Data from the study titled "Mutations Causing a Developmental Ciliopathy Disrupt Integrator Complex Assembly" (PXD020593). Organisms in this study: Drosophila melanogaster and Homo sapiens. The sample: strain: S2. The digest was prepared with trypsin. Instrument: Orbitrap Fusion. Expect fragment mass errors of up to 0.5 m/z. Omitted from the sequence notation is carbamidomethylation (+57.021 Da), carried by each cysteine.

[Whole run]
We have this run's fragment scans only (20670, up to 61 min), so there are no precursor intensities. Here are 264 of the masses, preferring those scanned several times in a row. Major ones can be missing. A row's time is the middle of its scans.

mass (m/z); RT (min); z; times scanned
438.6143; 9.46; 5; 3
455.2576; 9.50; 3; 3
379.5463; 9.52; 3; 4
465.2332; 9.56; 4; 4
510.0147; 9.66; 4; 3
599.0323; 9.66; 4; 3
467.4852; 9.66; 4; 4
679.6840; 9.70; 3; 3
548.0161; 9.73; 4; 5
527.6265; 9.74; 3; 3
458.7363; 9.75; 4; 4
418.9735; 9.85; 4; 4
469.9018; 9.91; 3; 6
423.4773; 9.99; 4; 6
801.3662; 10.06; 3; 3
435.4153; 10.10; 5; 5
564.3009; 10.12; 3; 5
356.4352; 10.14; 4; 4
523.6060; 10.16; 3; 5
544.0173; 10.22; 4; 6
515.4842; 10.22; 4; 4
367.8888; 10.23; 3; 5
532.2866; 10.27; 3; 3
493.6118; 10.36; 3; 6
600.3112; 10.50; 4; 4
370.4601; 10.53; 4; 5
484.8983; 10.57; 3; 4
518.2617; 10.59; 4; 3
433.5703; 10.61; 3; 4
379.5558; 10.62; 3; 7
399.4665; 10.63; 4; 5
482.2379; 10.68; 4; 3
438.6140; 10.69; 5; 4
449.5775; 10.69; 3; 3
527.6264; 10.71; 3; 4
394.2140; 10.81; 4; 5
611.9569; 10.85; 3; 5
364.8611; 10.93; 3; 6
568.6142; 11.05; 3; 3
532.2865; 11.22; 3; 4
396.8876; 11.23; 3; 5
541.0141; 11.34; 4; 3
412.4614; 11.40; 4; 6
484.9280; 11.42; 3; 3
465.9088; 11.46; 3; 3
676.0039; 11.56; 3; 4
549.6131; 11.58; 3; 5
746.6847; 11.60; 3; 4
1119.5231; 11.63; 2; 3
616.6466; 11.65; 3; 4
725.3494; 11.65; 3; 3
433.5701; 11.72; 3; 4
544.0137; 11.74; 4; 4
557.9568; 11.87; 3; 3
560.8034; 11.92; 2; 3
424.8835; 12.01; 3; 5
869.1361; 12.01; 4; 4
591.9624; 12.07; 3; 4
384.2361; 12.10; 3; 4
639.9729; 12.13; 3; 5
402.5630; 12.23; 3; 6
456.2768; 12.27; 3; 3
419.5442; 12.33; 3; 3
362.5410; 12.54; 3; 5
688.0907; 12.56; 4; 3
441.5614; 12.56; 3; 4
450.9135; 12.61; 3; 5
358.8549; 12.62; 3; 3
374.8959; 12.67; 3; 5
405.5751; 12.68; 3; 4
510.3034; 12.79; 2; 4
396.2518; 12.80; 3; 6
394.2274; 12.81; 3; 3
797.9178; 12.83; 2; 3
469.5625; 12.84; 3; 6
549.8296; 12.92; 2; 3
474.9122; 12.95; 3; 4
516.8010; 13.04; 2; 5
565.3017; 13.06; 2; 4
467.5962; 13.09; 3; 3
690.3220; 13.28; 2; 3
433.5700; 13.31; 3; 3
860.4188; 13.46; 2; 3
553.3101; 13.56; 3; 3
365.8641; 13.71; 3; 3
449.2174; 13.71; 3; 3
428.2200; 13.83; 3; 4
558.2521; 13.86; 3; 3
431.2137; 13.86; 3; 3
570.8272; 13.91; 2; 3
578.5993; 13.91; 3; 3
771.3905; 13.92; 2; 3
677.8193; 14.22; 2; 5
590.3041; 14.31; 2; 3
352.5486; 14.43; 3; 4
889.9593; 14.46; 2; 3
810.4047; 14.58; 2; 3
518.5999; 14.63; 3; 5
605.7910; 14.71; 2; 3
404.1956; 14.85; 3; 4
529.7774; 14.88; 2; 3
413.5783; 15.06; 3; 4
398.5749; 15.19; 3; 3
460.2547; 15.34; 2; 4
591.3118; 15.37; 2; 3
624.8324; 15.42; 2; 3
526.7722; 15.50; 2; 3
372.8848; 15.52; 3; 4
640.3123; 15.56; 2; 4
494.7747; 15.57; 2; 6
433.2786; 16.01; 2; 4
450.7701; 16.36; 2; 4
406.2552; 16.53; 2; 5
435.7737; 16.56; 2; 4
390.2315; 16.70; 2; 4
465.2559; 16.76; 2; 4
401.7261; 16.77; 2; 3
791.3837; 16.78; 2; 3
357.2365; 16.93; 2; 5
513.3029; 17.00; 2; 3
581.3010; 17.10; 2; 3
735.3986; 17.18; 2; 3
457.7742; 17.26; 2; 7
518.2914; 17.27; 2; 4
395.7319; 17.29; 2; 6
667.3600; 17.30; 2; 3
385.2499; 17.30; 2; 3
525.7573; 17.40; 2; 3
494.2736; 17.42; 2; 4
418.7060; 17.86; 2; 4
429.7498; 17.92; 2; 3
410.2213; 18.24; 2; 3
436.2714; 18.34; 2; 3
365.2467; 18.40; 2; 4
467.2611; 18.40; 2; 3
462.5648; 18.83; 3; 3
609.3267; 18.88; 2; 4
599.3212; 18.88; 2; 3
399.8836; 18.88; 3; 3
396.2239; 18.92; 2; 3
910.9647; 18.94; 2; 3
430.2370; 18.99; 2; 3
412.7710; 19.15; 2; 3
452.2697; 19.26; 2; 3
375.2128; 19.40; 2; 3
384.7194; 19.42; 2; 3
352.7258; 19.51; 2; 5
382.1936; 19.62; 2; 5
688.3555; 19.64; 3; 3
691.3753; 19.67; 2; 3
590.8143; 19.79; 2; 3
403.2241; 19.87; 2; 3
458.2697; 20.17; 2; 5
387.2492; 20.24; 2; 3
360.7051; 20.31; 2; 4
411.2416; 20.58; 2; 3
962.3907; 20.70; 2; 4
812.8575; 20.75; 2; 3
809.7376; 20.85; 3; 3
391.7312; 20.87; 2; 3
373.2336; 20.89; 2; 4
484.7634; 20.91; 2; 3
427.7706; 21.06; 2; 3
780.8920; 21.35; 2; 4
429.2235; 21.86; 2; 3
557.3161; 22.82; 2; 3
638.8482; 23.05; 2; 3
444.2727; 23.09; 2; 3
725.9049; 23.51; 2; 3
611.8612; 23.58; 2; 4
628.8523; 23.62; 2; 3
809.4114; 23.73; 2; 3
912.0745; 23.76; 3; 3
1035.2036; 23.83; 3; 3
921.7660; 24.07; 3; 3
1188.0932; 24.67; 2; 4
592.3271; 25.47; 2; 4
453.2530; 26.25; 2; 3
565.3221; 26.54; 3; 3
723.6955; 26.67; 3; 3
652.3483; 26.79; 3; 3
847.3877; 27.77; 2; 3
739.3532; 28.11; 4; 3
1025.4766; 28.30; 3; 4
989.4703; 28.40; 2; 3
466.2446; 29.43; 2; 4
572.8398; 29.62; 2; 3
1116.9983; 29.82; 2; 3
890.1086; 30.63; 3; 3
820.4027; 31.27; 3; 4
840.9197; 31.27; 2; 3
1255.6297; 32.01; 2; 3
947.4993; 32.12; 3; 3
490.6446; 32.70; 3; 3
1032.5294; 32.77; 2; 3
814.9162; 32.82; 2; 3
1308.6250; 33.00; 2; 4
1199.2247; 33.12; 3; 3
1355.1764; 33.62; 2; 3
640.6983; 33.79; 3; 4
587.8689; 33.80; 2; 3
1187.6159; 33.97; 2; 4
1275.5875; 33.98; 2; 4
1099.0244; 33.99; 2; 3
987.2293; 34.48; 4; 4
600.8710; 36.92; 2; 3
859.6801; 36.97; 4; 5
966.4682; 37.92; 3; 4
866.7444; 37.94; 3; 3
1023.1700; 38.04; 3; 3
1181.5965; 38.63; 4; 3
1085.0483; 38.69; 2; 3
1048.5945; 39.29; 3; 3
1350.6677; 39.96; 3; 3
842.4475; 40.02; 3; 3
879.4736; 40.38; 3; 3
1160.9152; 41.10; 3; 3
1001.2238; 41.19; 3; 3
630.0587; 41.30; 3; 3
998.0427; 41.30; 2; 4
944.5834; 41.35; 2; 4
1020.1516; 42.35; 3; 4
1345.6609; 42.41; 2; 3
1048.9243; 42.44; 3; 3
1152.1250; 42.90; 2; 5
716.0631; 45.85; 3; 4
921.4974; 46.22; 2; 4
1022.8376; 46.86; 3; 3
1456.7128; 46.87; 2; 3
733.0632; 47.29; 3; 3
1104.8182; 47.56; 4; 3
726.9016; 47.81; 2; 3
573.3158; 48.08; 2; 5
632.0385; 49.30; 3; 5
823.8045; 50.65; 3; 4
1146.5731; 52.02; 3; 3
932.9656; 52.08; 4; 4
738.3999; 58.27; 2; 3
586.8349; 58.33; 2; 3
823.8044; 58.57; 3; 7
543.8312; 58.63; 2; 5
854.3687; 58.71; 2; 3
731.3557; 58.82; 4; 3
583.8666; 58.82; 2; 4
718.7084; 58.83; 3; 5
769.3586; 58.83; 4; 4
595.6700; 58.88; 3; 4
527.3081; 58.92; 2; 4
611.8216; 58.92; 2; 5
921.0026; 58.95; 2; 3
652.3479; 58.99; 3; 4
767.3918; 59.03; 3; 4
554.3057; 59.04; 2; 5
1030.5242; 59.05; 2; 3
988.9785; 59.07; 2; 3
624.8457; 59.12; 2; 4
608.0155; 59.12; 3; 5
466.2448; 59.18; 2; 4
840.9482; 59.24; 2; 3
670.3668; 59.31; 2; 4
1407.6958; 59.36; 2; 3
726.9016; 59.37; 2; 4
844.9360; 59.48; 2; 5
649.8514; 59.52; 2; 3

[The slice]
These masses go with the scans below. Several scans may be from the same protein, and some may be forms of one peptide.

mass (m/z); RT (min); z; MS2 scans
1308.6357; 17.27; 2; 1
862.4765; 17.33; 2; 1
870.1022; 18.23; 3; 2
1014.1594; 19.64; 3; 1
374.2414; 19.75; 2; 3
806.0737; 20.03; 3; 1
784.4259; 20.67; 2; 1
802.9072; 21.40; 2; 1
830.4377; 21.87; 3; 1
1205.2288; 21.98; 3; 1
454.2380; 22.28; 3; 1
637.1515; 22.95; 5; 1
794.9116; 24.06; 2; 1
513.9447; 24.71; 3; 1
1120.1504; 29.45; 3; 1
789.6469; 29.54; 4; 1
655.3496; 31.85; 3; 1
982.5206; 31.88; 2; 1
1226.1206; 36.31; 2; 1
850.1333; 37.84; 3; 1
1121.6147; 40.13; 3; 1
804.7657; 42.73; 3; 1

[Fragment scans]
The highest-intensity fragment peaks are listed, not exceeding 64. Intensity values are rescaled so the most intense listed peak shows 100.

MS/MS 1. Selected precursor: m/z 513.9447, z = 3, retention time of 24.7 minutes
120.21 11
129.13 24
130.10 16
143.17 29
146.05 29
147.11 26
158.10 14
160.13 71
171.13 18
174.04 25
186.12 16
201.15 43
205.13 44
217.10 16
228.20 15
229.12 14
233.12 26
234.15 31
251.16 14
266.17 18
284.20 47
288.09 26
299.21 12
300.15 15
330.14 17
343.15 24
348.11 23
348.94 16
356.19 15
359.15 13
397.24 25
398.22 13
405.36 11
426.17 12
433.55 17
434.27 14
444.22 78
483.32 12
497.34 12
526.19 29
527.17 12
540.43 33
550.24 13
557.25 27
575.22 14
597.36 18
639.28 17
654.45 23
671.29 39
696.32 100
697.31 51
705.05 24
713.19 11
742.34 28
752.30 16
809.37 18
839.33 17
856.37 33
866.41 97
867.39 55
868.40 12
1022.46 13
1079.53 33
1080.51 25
Proposed sequence: MTDLGGVGLGLELHK, probability 99%
Assignments: 129.13 = y1-H2O | 205.13 = a2 | 233.12 = b2 | 266.17 = y2-H2O | 284.20 = y2 | 330.14 = b3-H2O | 348.11 = b3 | 397.24 = y3 | 405.36 = y7^2+ | 483.32 = y9^2+ | 526.19 = y4 | 527.17 = y4 M+1 | 540.43 = y11^2+ | 557.25 = b6-H2O | 575.22 = b6 | 597.36 = y12^2+ | 639.28 = y5 | 654.45 = y13^2+ | 696.32 = y6 | 705.05 = y14^2+ | 809.37 = y7 | 866.41 = y8 | 867.39 = y8 M+1 | 1022.46 = y10 | 1079.53 = y11 | 1080.51 = y11 M+1

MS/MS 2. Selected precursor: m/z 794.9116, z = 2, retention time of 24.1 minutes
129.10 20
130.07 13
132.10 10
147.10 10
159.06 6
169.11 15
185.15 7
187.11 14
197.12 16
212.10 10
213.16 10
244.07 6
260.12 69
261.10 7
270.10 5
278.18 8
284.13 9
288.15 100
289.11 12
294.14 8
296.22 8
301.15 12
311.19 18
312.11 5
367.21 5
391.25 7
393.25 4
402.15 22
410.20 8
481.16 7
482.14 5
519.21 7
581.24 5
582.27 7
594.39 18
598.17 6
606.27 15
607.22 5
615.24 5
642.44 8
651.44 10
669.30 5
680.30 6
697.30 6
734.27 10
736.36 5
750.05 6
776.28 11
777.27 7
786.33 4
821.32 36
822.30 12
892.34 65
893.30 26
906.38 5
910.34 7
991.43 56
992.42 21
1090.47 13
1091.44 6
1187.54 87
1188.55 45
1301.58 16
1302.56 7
Proposed sequence: TWNPVVASQSQLMK, probability 99%
Assignments: 129.10 = y1-H2O | 147.10 = y1 | 159.06 = immonium W | 260.12 = a2 | 270.10 = b2-H2O | 278.18 = y2 | 288.15 = b2 | 391.25 = y3 | 402.15 = b3 | 481.16 = b4-H2O | 519.21 = y4 | 581.24 = b5-NH3 | 594.39 = y11^2+ | 598.17 = b5 | 606.27 = y5 | 607.22 = y5 M+1 | 651.44 = y12^2+ | 669.30 = a6 | 680.30 = b6-NH3 | 697.30 = b6 | 734.27 = y6 | 821.32 = y7 | 822.30 = y7 M+1 | 892.34 = y8 | 893.30 = y8 M+1 | 991.43 = y9 | 992.42 = y9 M+1 | 1090.47 = y10 | 1091.44 = y10 M+1 | 1187.54 = y11 | 1188.55 = y11 M+1 | 1301.58 = y12 | 1302.56 = y12 M+1

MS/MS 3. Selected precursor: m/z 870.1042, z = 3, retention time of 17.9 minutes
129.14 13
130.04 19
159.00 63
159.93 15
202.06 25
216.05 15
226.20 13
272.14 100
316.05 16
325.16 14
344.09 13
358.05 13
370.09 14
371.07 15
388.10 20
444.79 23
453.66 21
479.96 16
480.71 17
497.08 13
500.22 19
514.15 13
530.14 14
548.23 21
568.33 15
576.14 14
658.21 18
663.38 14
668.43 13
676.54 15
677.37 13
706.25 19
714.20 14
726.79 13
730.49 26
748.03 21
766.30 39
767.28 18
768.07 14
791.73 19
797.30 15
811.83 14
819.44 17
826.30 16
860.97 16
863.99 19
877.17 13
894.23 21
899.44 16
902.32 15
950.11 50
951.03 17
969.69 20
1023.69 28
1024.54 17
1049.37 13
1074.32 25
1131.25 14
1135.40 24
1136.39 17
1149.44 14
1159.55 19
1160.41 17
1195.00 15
Proposed sequence: HNNGGLLVTAATPGVAPNSAPGDANHR, probability 90%
Assignments: 479.96 = b5 | 497.08 = y4 | 568.33 = y11^2+ or y18^3+ | 576.14 = b6-NH3 | 706.25 = b7 | 730.49 = y15^2+ | 766.30 = y7 | 767.28 = y7 M+1 | 902.32 = y19^2+ | 1135.40 = y11 | 1136.39 = y11 M+1 | 1149.44 = b12

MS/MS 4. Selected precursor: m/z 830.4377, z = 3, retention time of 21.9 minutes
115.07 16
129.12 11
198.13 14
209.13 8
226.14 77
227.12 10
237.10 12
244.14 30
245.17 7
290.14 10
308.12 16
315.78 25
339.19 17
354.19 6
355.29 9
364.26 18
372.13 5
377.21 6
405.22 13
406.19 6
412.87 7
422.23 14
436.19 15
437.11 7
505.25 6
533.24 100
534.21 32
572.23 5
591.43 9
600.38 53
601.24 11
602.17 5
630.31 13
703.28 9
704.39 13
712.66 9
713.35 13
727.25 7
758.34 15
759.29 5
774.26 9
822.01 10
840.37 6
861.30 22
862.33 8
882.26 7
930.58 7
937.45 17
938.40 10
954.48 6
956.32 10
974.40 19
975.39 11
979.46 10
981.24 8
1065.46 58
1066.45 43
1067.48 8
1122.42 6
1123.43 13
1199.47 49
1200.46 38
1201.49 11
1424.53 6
Proposed sequence: HVAPQPPPLQPQPQLSAMAEQPK, probability 99%
Assignments: 129.12 = y1-H2O | 209.13 = a2 | 226.14 = y2-H2O | 237.10 = b2 | 244.14 = y2 | 290.14 = b3-H2O | 308.12 = b3 | 315.78 = b6^2+ | 354.19 = y3-H2O | 364.26 = b7^2+ | 372.13 = y3 | 377.21 = a4 | 405.22 = b4 | 412.87 = b8^2+ | 505.25 = a5 | 533.24 = b5 | 534.21 = b5 M+1 | 572.23 = y5 | 591.43 = y11-H2O^2+ | 600.38 = y11^2+ | 630.31 = b6 | 703.28 = y6 | 713.35 = y13^2+ | 727.25 = b7 | 758.34 = b14^2+ | 774.26 = y7 | 861.30 = y8 | 862.33 = y8 M+1 | 930.58 = y17^2+ | 937.45 = b9 | 938.40 = b9 M+1 | 956.32 = y9-H2O | 974.40 = y9 | 975.39 = y9 M+1 | 979.46 = y18^2+ | 1065.46 = b10 | 1066.45 = b10 M+1 | 1123.43 = b21^2+ | 1199.47 = y11 | 1200.46 = y11 M+1 | 1424.53 = y13

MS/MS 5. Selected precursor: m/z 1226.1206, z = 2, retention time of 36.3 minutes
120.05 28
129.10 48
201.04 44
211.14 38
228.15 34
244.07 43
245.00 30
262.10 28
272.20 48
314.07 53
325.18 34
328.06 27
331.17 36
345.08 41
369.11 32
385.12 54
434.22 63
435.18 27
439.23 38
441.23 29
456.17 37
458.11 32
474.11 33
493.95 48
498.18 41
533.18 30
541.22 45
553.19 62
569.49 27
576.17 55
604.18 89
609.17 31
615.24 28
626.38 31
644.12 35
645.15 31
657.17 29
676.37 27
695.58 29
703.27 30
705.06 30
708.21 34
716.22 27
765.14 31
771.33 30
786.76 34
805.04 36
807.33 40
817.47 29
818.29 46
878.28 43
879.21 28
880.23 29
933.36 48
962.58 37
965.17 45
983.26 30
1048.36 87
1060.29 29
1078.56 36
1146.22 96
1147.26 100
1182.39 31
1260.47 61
Proposed sequence: AELACVYASLILVDDDVAVTGEK, probability 99%
Assignments: 201.04 = b2 | 314.07 = b3 | 385.12 = b4 | 434.22 = y4 | 533.18 = y5 | 604.18 = y6 | 644.12 = b6 | 703.27 = y7 | 807.33 = b7 | 818.29 = y8 | 878.28 = b8 | 879.21 = b8 M+1 | 933.36 = y9 | 1048.36 = y10 | 1060.29 = b10-H2O or y20-H2O^2+ | 1078.56 = b10 | 1260.47 = y12

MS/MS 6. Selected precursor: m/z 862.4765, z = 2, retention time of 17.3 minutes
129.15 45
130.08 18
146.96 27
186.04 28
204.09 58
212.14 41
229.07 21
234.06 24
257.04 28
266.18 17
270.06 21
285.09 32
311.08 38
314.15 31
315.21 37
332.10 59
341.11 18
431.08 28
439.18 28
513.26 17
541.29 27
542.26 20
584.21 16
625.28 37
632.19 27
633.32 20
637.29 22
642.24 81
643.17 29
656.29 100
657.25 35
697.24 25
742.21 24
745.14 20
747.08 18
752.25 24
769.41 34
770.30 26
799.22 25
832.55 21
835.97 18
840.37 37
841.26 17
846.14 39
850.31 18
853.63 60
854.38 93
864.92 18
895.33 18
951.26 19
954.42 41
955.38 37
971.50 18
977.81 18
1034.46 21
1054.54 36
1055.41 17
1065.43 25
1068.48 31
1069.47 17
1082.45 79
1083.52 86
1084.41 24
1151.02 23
Proposed sequence: RATVIDLANQPNVQGK, probability 99%
Assignments: 129.15 = a1 or y1-H2O | 146.96 = y1 | 186.04 = y2-H2O | 204.09 = y2 | 311.08 = b3-H2O | 314.15 = y3-H2O | 332.10 = y3 | 431.08 = y4 | 513.26 = a5 | 541.29 = b5 | 642.24 = y6 | 643.17 = y6 M+1 | 656.29 = b6 | 657.25 = b6 M+1 | 752.25 = b7-NH3 or y7-H2O | 769.41 = b7 | 770.30 = y7 | 840.37 = b8 | 841.26 = b8 M+1 | 853.63 = parent-H2O^2+ | 854.38 = parent-NH3^2+ | 954.42 = b9 | 955.38 = y9 | 1065.43 = b10-NH3 | 1068.48 = y10 | 1069.47 = y10 M+1 | 1082.45 = b10

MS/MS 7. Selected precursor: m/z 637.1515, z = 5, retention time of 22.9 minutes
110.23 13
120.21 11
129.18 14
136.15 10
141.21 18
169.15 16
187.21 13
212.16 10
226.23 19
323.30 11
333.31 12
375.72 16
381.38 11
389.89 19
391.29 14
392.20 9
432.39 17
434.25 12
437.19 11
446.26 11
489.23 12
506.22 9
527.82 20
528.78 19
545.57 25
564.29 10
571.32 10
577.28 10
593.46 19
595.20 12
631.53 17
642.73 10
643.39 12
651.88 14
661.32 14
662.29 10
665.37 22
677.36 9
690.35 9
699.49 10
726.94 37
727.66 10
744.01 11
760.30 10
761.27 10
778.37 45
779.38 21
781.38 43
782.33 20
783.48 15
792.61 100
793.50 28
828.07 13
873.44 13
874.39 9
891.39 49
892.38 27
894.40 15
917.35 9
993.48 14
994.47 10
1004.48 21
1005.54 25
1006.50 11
Proposed sequence: TIGHQQLIIPAGPNSAPPQHMVIPLHTSVK, probability 99%
Assignments: 333.31 = b6^2+ or y3 | 434.25 = y4 | 446.26 = b8^2+ | 571.32 = y5 | 726.94 = y21^3+ | 744.01 = y13^2+ | 760.30 = b7-H2O | 761.27 = b7-NH3 | 778.37 = b7 | 779.38 = b7 M+1 | 781.38 = y7 | 782.33 = y7 M+1 | 792.61 = y14^2+ | 828.07 = y15^2+ | 873.44 = b8-H2O | 891.39 = b8 | 892.38 = b8 M+1 | 894.40 = y8 | 993.48 = y9 | 994.47 = y9 M+1 | 1004.48 = b9 | 1005.54 = y19^2+

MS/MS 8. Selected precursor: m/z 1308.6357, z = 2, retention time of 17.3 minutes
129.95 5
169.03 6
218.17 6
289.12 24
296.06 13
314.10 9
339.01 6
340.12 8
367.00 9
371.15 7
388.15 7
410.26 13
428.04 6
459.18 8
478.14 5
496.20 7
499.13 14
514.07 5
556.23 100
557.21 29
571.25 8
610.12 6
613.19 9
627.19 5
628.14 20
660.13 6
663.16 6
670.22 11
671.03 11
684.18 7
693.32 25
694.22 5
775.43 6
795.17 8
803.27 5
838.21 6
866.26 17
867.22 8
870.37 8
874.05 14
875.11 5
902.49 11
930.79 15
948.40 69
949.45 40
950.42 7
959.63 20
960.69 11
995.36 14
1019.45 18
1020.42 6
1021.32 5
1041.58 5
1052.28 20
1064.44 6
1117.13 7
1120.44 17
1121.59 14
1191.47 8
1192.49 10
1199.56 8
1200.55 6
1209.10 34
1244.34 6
Proposed sequence: (ac)-SAPSEGGAGGGPVGGGSTATAPSAHPAVAAK, probability 99%
Assignments: 218.17 = y2 | 289.12 = y3 | 367.00 = b4-H2O | 371.15 = y4-NH3 | 388.15 = y4 | 459.18 = y5 | 496.20 = b5-H2O | 514.07 = b5 | 556.23 = y6 | 557.21 = y6 M+1 | 571.25 = b6 | 610.12 = b7-H2O | 628.14 = b7 | 693.32 = y7 | 694.22 = y7 M+1 | 795.17 = b10-H2O | 870.37 = b11 | 874.05 = y20^2+ | 902.49 = y21^2+ | 930.79 = y22^2+ | 948.40 = y10 | 949.45 = y10 M+1 | 959.63 = y23^2+ | 1019.45 = y11 | 1020.42 = y11 M+1 | 1052.28 = y26^2+ | 1120.44 = y12 | 1121.59 = y12 M+1 | 1191.47 = y13

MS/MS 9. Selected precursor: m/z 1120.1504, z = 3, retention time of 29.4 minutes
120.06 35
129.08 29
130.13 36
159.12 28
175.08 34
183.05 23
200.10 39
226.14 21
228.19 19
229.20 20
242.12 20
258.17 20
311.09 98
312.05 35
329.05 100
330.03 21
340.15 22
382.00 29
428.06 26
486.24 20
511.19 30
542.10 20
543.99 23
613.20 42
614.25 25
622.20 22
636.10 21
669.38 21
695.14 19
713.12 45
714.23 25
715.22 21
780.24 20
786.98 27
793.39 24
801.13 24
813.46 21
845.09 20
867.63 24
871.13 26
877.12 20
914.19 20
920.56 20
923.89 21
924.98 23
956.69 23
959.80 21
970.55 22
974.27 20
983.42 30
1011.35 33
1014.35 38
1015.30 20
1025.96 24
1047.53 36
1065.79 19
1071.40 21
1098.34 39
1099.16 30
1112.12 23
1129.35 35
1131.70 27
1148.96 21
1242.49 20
Proposed sequence: EAQVGGSACSDGEDFDSSLGFLDTSISDQAHR, probability 90%
Assignments: 120.06 = immonium F | 175.08 = y1 | 311.09 = b3-H2O | 312.05 = y2 | 329.05 = b3 | 428.06 = b4 | 511.19 = y4 | 542.10 = b6 | 695.14 = y6-H2O or y12^2+ | 713.12 = y6 | 714.23 = y6 M+1 | 780.24 = y14^2+ | 813.46 = b16^2+ | 867.63 = y16^2+ | 924.98 = y17^2+ | 956.69 = b19^2+ | 1014.35 = y9 | 1015.30 = y9 M+1 | 1129.35 = y10 | 1148.96 = y21^2+ | 1242.49 = y11

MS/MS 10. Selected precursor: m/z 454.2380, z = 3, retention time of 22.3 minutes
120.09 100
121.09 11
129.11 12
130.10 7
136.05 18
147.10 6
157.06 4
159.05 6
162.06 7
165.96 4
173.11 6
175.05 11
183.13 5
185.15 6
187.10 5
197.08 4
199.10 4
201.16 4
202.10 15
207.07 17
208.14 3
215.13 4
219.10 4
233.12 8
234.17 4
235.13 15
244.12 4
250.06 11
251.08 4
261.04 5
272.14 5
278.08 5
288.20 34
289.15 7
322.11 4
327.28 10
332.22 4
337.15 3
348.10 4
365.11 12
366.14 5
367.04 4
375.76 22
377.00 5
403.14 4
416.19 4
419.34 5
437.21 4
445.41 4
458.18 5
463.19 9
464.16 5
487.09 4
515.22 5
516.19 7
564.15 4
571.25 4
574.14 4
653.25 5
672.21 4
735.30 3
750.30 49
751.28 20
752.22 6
Proposed sequence: FSNYVPHLDLR, probability 99%
Assignments: 120.09 = immonium F | 136.05 = immonium Y | 175.05 = y1 | 202.10 = y3^2+ | 207.07 = a2 | 235.13 = b2 | 288.20 = y2 | 327.28 = y5^2+ | 375.76 = y6^2+ | 403.14 = y3 | 516.19 = y4 | 653.25 = y5 | 750.30 = y6 | 751.28 = y6 M+1

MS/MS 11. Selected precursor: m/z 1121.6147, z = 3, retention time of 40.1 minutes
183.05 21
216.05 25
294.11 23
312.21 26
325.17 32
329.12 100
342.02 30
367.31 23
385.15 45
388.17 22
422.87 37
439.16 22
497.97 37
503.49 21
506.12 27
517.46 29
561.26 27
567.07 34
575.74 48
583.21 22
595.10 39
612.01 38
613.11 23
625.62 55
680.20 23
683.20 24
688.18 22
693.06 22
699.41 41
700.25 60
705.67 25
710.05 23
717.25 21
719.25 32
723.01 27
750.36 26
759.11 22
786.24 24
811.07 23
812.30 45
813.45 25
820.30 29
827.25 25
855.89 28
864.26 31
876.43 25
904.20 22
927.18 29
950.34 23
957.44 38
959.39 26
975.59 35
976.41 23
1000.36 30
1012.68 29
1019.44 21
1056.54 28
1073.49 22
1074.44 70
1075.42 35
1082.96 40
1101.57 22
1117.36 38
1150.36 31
Proposed sequence: QSLPLNNLGNVVLSSVNDTPLIVYLSNIHTK, probability 90%
Assignments: 216.05 = b2 | 329.12 = b3 | 385.15 = y3 | 497.97 = y4 | 612.01 = y5 | 699.41 = y6 or y12^2+ | 812.30 = y7 | 813.45 = y7 M+1 | 864.26 = y15^2+ | 904.20 = y25^3+ | 957.44 = y17^2+ | 975.59 = y8 | 976.41 = y8 M+1 | 1056.54 = y9-H2O | 1074.44 = y9 | 1075.42 = y9 M+1 | 1150.36 = b11

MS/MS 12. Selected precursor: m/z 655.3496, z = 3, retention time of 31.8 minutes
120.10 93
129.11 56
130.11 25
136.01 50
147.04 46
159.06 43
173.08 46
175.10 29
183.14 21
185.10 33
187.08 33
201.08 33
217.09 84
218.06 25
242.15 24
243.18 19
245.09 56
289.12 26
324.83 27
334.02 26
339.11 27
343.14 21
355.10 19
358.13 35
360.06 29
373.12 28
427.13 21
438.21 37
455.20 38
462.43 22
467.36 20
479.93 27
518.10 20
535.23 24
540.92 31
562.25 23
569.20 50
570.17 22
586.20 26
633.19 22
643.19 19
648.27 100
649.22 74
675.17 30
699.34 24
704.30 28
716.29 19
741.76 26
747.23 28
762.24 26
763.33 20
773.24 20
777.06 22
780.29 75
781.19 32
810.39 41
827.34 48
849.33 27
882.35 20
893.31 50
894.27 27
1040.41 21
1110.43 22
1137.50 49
Proposed sequence: LAGNVMLQPFLMSTTAAAK, probability 99%
Assignments: 120.10 = immonium F | 129.11 = y1-H2O | 147.04 = y1 | 185.10 = b2 | 218.06 = y2 | 242.15 = b3 | 289.12 = y3 | 339.11 = b4-NH3 | 343.14 = y4-NH3 | 360.06 = y4 | 427.13 = a5 | 455.20 = b5 | 562.25 = y6 | 569.20 = y11^2+ | 586.20 = b6 | 633.19 = y12^2+ | 699.34 = b7 | 762.24 = y8-H2O | 780.29 = y8 | 781.19 = y8 M+1 | 827.34 = b8 | 893.31 = y9 | 894.27 = y9 M+1 | 1040.41 = y10 | 1137.50 = y11

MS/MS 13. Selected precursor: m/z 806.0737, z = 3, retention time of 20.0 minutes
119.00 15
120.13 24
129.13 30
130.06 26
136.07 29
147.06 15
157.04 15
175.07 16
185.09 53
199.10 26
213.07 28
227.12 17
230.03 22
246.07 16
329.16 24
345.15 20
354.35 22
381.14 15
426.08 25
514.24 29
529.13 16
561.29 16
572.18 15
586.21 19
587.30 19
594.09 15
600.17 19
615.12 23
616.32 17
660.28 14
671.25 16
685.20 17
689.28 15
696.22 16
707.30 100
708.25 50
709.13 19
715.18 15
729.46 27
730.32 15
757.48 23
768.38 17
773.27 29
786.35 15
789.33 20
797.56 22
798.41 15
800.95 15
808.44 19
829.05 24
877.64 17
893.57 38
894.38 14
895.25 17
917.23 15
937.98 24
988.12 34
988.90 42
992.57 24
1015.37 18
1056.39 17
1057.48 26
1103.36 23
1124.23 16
Proposed sequence: LVTQTSESNVSVDYSVPQHGLR, probability 90%
Assignments: 136.07 = immonium Y | 157.04 = y1-H2O | 175.07 = y1 | 185.09 = a2 | 213.07 = b2 | 345.15 = y3 | 354.35 = y6^2+ | 689.28 = y6-H2O | 707.30 = y6 | 708.25 = y6 M+1 | 786.35 = y14^2+ | 789.33 = y7-NH3 | 893.57 = y8 | 894.38 = y8 M+1 | 988.12 = y18^2+ | 1056.39 = y9

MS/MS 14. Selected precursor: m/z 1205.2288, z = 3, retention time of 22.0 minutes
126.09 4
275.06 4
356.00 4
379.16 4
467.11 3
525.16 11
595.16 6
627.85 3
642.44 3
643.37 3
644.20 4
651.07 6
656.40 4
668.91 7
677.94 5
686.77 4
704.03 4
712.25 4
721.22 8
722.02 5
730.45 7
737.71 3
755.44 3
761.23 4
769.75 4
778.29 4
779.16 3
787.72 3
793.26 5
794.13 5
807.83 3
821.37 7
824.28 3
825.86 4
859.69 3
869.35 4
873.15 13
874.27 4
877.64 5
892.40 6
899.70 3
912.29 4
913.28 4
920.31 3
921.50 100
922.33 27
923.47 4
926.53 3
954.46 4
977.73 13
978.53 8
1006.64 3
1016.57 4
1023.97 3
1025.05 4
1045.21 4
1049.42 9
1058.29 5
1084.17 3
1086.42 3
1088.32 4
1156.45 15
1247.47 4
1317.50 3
Proposed sequence: STNDSQHSTQSQASLSLPPPSSEPTPPAGASYMQK, probability 90%
Assignments: 525.16 = y10^2+ | 656.40 = y5 | 873.15 = y17^2+ | 921.50 = y18^2+ | 977.73 = y19^2+ | 1049.42 = y10 | 1086.42 = b10 | 1156.45 = b11-NH3 | 1247.47 = y12

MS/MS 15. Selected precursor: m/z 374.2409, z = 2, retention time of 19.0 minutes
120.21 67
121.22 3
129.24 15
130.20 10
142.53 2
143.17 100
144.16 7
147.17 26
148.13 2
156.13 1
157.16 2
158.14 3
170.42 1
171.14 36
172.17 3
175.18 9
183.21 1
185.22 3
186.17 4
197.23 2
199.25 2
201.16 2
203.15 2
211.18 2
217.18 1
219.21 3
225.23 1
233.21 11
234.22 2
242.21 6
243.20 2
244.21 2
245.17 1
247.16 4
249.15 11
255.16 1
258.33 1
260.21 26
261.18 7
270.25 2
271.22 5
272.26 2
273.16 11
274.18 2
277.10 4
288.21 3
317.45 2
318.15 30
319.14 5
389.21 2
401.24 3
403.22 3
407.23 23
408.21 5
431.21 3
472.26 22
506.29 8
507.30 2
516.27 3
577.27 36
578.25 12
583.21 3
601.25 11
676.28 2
Proposed sequence: AVAVFLK, probability 90%
Assignments: 120.21 = immonium F | 143.17 = a2 | 147.17 = y1 | 171.14 = b2 | 260.21 = y2 | 407.23 = y3 | 408.21 = y3 M+1 | 506.29 = y4 | 507.30 = y4 M+1 | 577.27 = y5 | 578.25 = y5 M+1 | 601.25 = b6

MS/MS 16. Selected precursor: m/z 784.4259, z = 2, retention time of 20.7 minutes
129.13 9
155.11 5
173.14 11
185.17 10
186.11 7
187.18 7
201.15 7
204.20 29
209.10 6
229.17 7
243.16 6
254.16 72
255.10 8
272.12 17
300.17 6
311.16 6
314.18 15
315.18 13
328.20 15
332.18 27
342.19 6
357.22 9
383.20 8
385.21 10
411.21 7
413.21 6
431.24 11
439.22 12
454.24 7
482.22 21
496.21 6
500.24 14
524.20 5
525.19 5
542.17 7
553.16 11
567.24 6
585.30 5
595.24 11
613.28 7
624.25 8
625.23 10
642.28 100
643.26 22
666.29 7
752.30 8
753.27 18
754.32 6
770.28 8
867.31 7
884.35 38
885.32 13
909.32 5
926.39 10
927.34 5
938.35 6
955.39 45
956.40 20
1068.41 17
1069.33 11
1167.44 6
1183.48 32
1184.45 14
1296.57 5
Against scan 6, the neutral mass is about 156.10 Da lighter. Recurring here: that scan's y2, y3, y4, y6, y7, y9 and y10. Shifted by that mass: that scan's b5 to 385.21 (b4 here), b6 to 500.24 (b5 here), b7 to 613.28 (b6 here), b10 to 926.39 (b9 here).
Proposed sequence: ATVIDLANQPNVQGK, probability 99%
Assignments: 129.13 = y1-H2O | 155.11 = b2-H2O | 173.14 = b2 | 187.18 = y2-NH3 | 204.20 = y2 | 254.16 = b3-H2O | 272.12 = b3 | 314.18 = y3-H2O | 332.18 = y3 | 357.22 = a4 | 385.21 = b4 | 413.21 = y4-H2O | 431.24 = y4 | 482.22 = b5-H2O | 500.24 = b5 | 585.30 = a6 | 595.24 = b6-H2O | 613.28 = b6 | 624.25 = y6-H2O | 625.23 = y6-NH3 | 642.28 = y6 | 643.26 = y6 M+1 | 666.29 = b7-H2O | 752.30 = y7-H2O | 753.27 = y7-NH3 | 754.32 = y7-NH3 M+1 | 770.28 = y7 | 867.31 = y8-NH3 | 884.35 = y8 | 885.32 = y8 M+1 | 909.32 = b9-NH3 | 926.39 = b9 | 927.34 = b9 M+1 | 938.35 = y9-NH3 | 955.39 = y9 | 956.40 = y9 M+1 | 1068.41 = y10 | 1069.33 = y10 M+1 | 1183.48 = y11 | 1184.45 = y11 M+1 | 1296.57 = y12

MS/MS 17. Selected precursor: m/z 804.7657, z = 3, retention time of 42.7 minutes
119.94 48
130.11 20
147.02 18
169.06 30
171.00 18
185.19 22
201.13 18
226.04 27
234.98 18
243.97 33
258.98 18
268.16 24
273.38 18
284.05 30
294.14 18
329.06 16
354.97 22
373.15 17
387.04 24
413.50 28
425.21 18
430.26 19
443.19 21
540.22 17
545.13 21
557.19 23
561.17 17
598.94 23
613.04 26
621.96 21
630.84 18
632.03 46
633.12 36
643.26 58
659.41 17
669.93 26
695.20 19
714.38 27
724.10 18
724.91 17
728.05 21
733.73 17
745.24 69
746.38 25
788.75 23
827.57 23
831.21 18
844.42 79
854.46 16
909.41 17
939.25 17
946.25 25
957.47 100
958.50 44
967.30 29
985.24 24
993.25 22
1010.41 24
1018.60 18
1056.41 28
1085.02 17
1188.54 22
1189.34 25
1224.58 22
Proposed sequence: VASELMNSLQDPAVIVLADWLK, probability 99%
Assignments: 147.02 = y1 | 171.00 = b2 | 373.15 = y6^2+ or b7^2+ | 387.04 = b4 | 561.17 = y4 | 613.04 = y11^2+ or b6-H2O | 632.03 = y5 | 643.26 = b12^2+ | 745.24 = y6 or b7 | 844.42 = y7 | 957.47 = y8 | 958.50 = y8 M+1 | 1056.41 = y9 or b10-NH3 | 1188.54 = b11 | 1224.58 = y11

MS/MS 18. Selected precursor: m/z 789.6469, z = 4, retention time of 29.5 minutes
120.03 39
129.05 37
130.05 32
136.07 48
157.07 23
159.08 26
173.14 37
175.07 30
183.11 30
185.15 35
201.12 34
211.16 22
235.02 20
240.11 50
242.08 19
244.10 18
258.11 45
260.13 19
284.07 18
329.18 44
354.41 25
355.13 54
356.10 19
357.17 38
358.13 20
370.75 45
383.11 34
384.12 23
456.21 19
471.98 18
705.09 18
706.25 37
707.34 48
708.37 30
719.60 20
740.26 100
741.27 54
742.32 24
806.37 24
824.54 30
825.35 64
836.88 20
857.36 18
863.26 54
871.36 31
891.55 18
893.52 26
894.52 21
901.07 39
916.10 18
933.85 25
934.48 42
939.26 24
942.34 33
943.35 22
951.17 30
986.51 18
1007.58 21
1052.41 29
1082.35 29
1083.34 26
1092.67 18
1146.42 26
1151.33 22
Proposed sequence: VTGVVLDSGDGVTHAVPIYEGFAMPHSIMR, probability 99%
Assignments: 120.03 = immonium F | 136.07 = immonium Y | 157.07 = y1-H2O | 173.14 = a2 | 175.07 = y1 | 183.11 = b2-H2O | 201.12 = b2 | 240.11 = b3-H2O | 258.11 = b3 | 357.17 = b4 | 370.75 = y6^2+ | 456.21 = b5 | 705.09 = b15^2+ | 719.60 = y19^3+ or y12^2+ | 740.26 = y6 | 741.27 = y6 M+1 | 863.26 = y24^3+ | 871.36 = y7 | 901.07 = y25^3+ or y16-H2O^2+ | 933.85 = y26^3+ | 942.34 = y8 | 1146.42 = y10

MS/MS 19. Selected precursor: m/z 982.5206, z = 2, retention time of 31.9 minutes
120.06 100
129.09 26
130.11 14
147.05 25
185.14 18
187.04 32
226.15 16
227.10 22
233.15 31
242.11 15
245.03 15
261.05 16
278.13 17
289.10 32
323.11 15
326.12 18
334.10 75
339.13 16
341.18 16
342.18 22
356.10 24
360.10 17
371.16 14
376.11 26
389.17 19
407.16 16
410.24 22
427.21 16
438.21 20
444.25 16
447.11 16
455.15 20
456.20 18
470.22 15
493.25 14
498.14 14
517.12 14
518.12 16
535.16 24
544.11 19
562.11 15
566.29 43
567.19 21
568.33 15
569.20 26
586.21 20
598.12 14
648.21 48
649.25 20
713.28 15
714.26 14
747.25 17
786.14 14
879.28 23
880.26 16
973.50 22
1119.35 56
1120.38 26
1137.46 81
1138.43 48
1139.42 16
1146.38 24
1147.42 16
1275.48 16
The same neutral mass as scan 12, in a different charge state and at about the same time. Shared peaks include scan 12's b3, b5, b6, y1, y3, y4, y6 and y11.
Proposed sequence: LAGNVMLQPFLMSTTAAAK, probability 99%
Assignments: 120.06 = immonium F | 129.09 = y1-H2O | 147.05 = y1 | 185.14 = b2 | 242.11 = b3 | 289.10 = y3 | 339.13 = b4-NH3 | 342.18 = y4-H2O | 356.10 = b4 | 360.10 = y4 | 427.21 = a5 | 438.21 = b5-NH3 | 455.15 = b5 | 562.11 = y6 | 569.20 = b6-NH3 | 586.21 = b6 | 649.25 = y7 | 973.50 = parent-H2O^2+ | 1137.46 = y11 | 1138.43 = y11 M+1

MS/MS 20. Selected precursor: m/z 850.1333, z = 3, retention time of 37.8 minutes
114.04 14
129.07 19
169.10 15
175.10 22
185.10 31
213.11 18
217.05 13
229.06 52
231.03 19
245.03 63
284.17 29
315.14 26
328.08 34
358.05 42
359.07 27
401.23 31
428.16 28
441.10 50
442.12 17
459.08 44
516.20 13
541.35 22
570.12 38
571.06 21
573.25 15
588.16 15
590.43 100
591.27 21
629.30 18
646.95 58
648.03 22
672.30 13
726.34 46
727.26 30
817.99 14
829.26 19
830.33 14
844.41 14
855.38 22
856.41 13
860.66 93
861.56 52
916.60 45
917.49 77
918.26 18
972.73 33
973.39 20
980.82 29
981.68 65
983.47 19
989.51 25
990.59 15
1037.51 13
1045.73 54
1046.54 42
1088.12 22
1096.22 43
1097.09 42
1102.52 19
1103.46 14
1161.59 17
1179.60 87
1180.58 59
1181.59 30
Proposed sequence: (ac)-ADETEQLSQVILPVKEPLDLIR, probability 99%
Assignments: 114.04 = b1 | 175.10 = y1 | 229.06 = b2 | 315.14 = y5^2+ | 358.05 = b3 | 401.23 = y3 | 428.16 = y7^2+ | 441.10 = b4-H2O | 442.12 = b4-H2O M+1 | 459.08 = b4 | 516.20 = y4 | 570.12 = b5-H2O | 588.16 = b5 | 590.43 = y10^2+ | 629.30 = y5 | 646.95 = y11^2+ | 726.34 = y6 | 829.26 = b7 | 844.41 = parent-H2O^3+ | 855.38 = y7 | 856.41 = y7 M+1 | 860.66 = y15^2+ | 917.49 = y16^2+ | 983.47 = y8 | 1045.73 = y18^2+ | 1096.22 = y19^2+ | 1161.59 = y10-H2O | 1179.60 = y10 | 1180.58 = y10 M+1

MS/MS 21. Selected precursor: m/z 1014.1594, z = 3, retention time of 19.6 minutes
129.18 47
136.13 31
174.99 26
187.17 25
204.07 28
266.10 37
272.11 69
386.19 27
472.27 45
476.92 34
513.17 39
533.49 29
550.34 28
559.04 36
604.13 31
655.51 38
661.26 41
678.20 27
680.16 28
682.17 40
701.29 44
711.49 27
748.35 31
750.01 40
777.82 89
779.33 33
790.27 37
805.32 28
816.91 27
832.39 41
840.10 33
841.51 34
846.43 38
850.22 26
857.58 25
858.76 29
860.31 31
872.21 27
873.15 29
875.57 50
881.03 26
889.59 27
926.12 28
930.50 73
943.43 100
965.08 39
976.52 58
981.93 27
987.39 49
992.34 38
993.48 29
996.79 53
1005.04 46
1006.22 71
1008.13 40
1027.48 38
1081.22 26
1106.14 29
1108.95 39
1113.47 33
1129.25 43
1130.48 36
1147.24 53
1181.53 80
Proposed sequence: QHQATLVYSSNVSAPNASQNPGQQFNPR, probability 90%
Assignments: 136.13 = immonium Y | 174.99 = y1 | 266.10 = b2 | 272.11 = y2 | 386.19 = y3 | 661.26 = y5 | 777.82 = y14^2+ | 846.43 = y7 | 943.43 = y8 | 992.34 = b19^2+ | 1008.13 = parent-H2O^3+ | 1181.53 = y22^2+

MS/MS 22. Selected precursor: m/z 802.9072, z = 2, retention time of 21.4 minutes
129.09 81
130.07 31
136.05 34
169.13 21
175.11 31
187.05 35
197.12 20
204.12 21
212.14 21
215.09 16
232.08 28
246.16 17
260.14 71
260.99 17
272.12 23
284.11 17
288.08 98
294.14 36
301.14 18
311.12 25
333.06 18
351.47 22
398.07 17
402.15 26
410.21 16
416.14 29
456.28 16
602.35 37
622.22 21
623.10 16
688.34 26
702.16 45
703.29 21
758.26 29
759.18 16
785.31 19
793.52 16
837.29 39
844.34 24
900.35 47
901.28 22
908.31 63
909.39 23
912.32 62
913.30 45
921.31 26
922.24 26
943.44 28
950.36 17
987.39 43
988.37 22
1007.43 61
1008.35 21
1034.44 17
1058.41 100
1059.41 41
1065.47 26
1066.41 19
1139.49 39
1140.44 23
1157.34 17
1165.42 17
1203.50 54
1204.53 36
Against scan 2, this peptide measures about 15.99 Da heavier. Recurring here: that scan's b2 and b3. Moved by the same mass: scan 2's y2 to 294.14, y5 to 622.22, y7 to 837.29, y8 to 908.31, y9 to 1007.43.
Proposed sequence: TWNPVVASQSQLM(ox)K, probability 99%
Assignments: 129.09 = y1-H2O | 260.14 = a2 | 288.08 = b2 | 294.14 = y2 | 402.15 = b3 | 602.35 = y11^2+ | 622.22 = y5 | 837.29 = y7 | 908.31 = y8 | 909.39 = y8 M+1 | 1007.43 = y9 | 1008.35 = y9 M+1 | 1203.50 = y11 | 1204.53 = y11 M+1

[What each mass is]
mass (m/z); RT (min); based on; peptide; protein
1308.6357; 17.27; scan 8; (ac)-SAPSEGGAGGGPVGGGSTATAPSAHPAVAAK; Sap130
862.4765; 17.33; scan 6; RATVIDLANQPNVQGK; Sap130
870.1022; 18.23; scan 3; HNNGGLLVTAATPGVAPNSAPGDANHR; Sap130
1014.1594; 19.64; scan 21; QHQATLVYSSNVSAPNASQNPGQQFNPR; Sap130
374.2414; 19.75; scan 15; AVAVFLK; RpS19a
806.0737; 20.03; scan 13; LVTQTSESNVSVDYSVPQHGLR; eIF2Bbeta
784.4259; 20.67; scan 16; ATVIDLANQPNVQGK; Sap130
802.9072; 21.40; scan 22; TWNPVVASQSQLM(ox)K; Sap130
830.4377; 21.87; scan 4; HVAPQPPPLQPQPQLSAMAEQPK; Hakai
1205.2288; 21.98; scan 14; STNDSQHSTQSQASLSLPPPSSEPTPPAGASYMQK; Sap130
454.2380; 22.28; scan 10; FSNYVPHLDLR; Ero1L
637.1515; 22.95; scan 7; TIGHQQLIIPAGPNSAPPQHMVIPLHTSVK; Sap130
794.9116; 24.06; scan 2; TWNPVVASQSQLMK; Sap130
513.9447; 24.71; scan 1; MTDLGGVGLGLELHK; Hakai
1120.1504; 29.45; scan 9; EAQVGGSACSDGEDFDSSLGFLDTSISDQAHR; Ero1L
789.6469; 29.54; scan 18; VTGVVLDSGDGVTHAVPIYEGFAMPHSIMR; Arp1
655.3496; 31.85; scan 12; LAGNVMLQPFLMSTTAAAK; Sap130
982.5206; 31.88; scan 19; LAGNVMLQPFLMSTTAAAK; Sap130
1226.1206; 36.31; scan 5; AELACVYASLILVDDDVAVTGEK; RpLP1
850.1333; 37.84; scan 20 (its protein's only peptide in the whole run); (ac)-ADETEQLSQVILPVKEPLDLIR; LSm3 (rests on one peptide)
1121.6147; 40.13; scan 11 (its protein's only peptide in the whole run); QSLPLNNLGNVVLSSVNDTPLIVYLSNIHTK; gek (rests on one peptide)
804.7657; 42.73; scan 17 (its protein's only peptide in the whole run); VASELMNSLQDPAVIVLADWLK; Orp8 (rests on one peptide)

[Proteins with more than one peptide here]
- Scans 1 and 4: 2 peptides of E3 ubiquitin-protein ligase Hakai (Hakai, M9PBE2). These scans cover residues 264-301 of its 473 residues.
- Scans 2, 3, 6, 7, 8, 12, 14, 16, 19, 21 and 22: 9 peptides of Sin3A-associated protein 130, isoform A (Sap130, Q9XZ09). These scans cover residues 2-32, 304-331, 448-466, 607-620, 709-738, 986-1047 and 1103-1118 of its 1219 residues.
- Scans 9 and 10: 2 peptides of Ero1-like protein (Ero1L, Q9V3A6). These scans cover residues 139-170 and 238-248 of its 483 residues.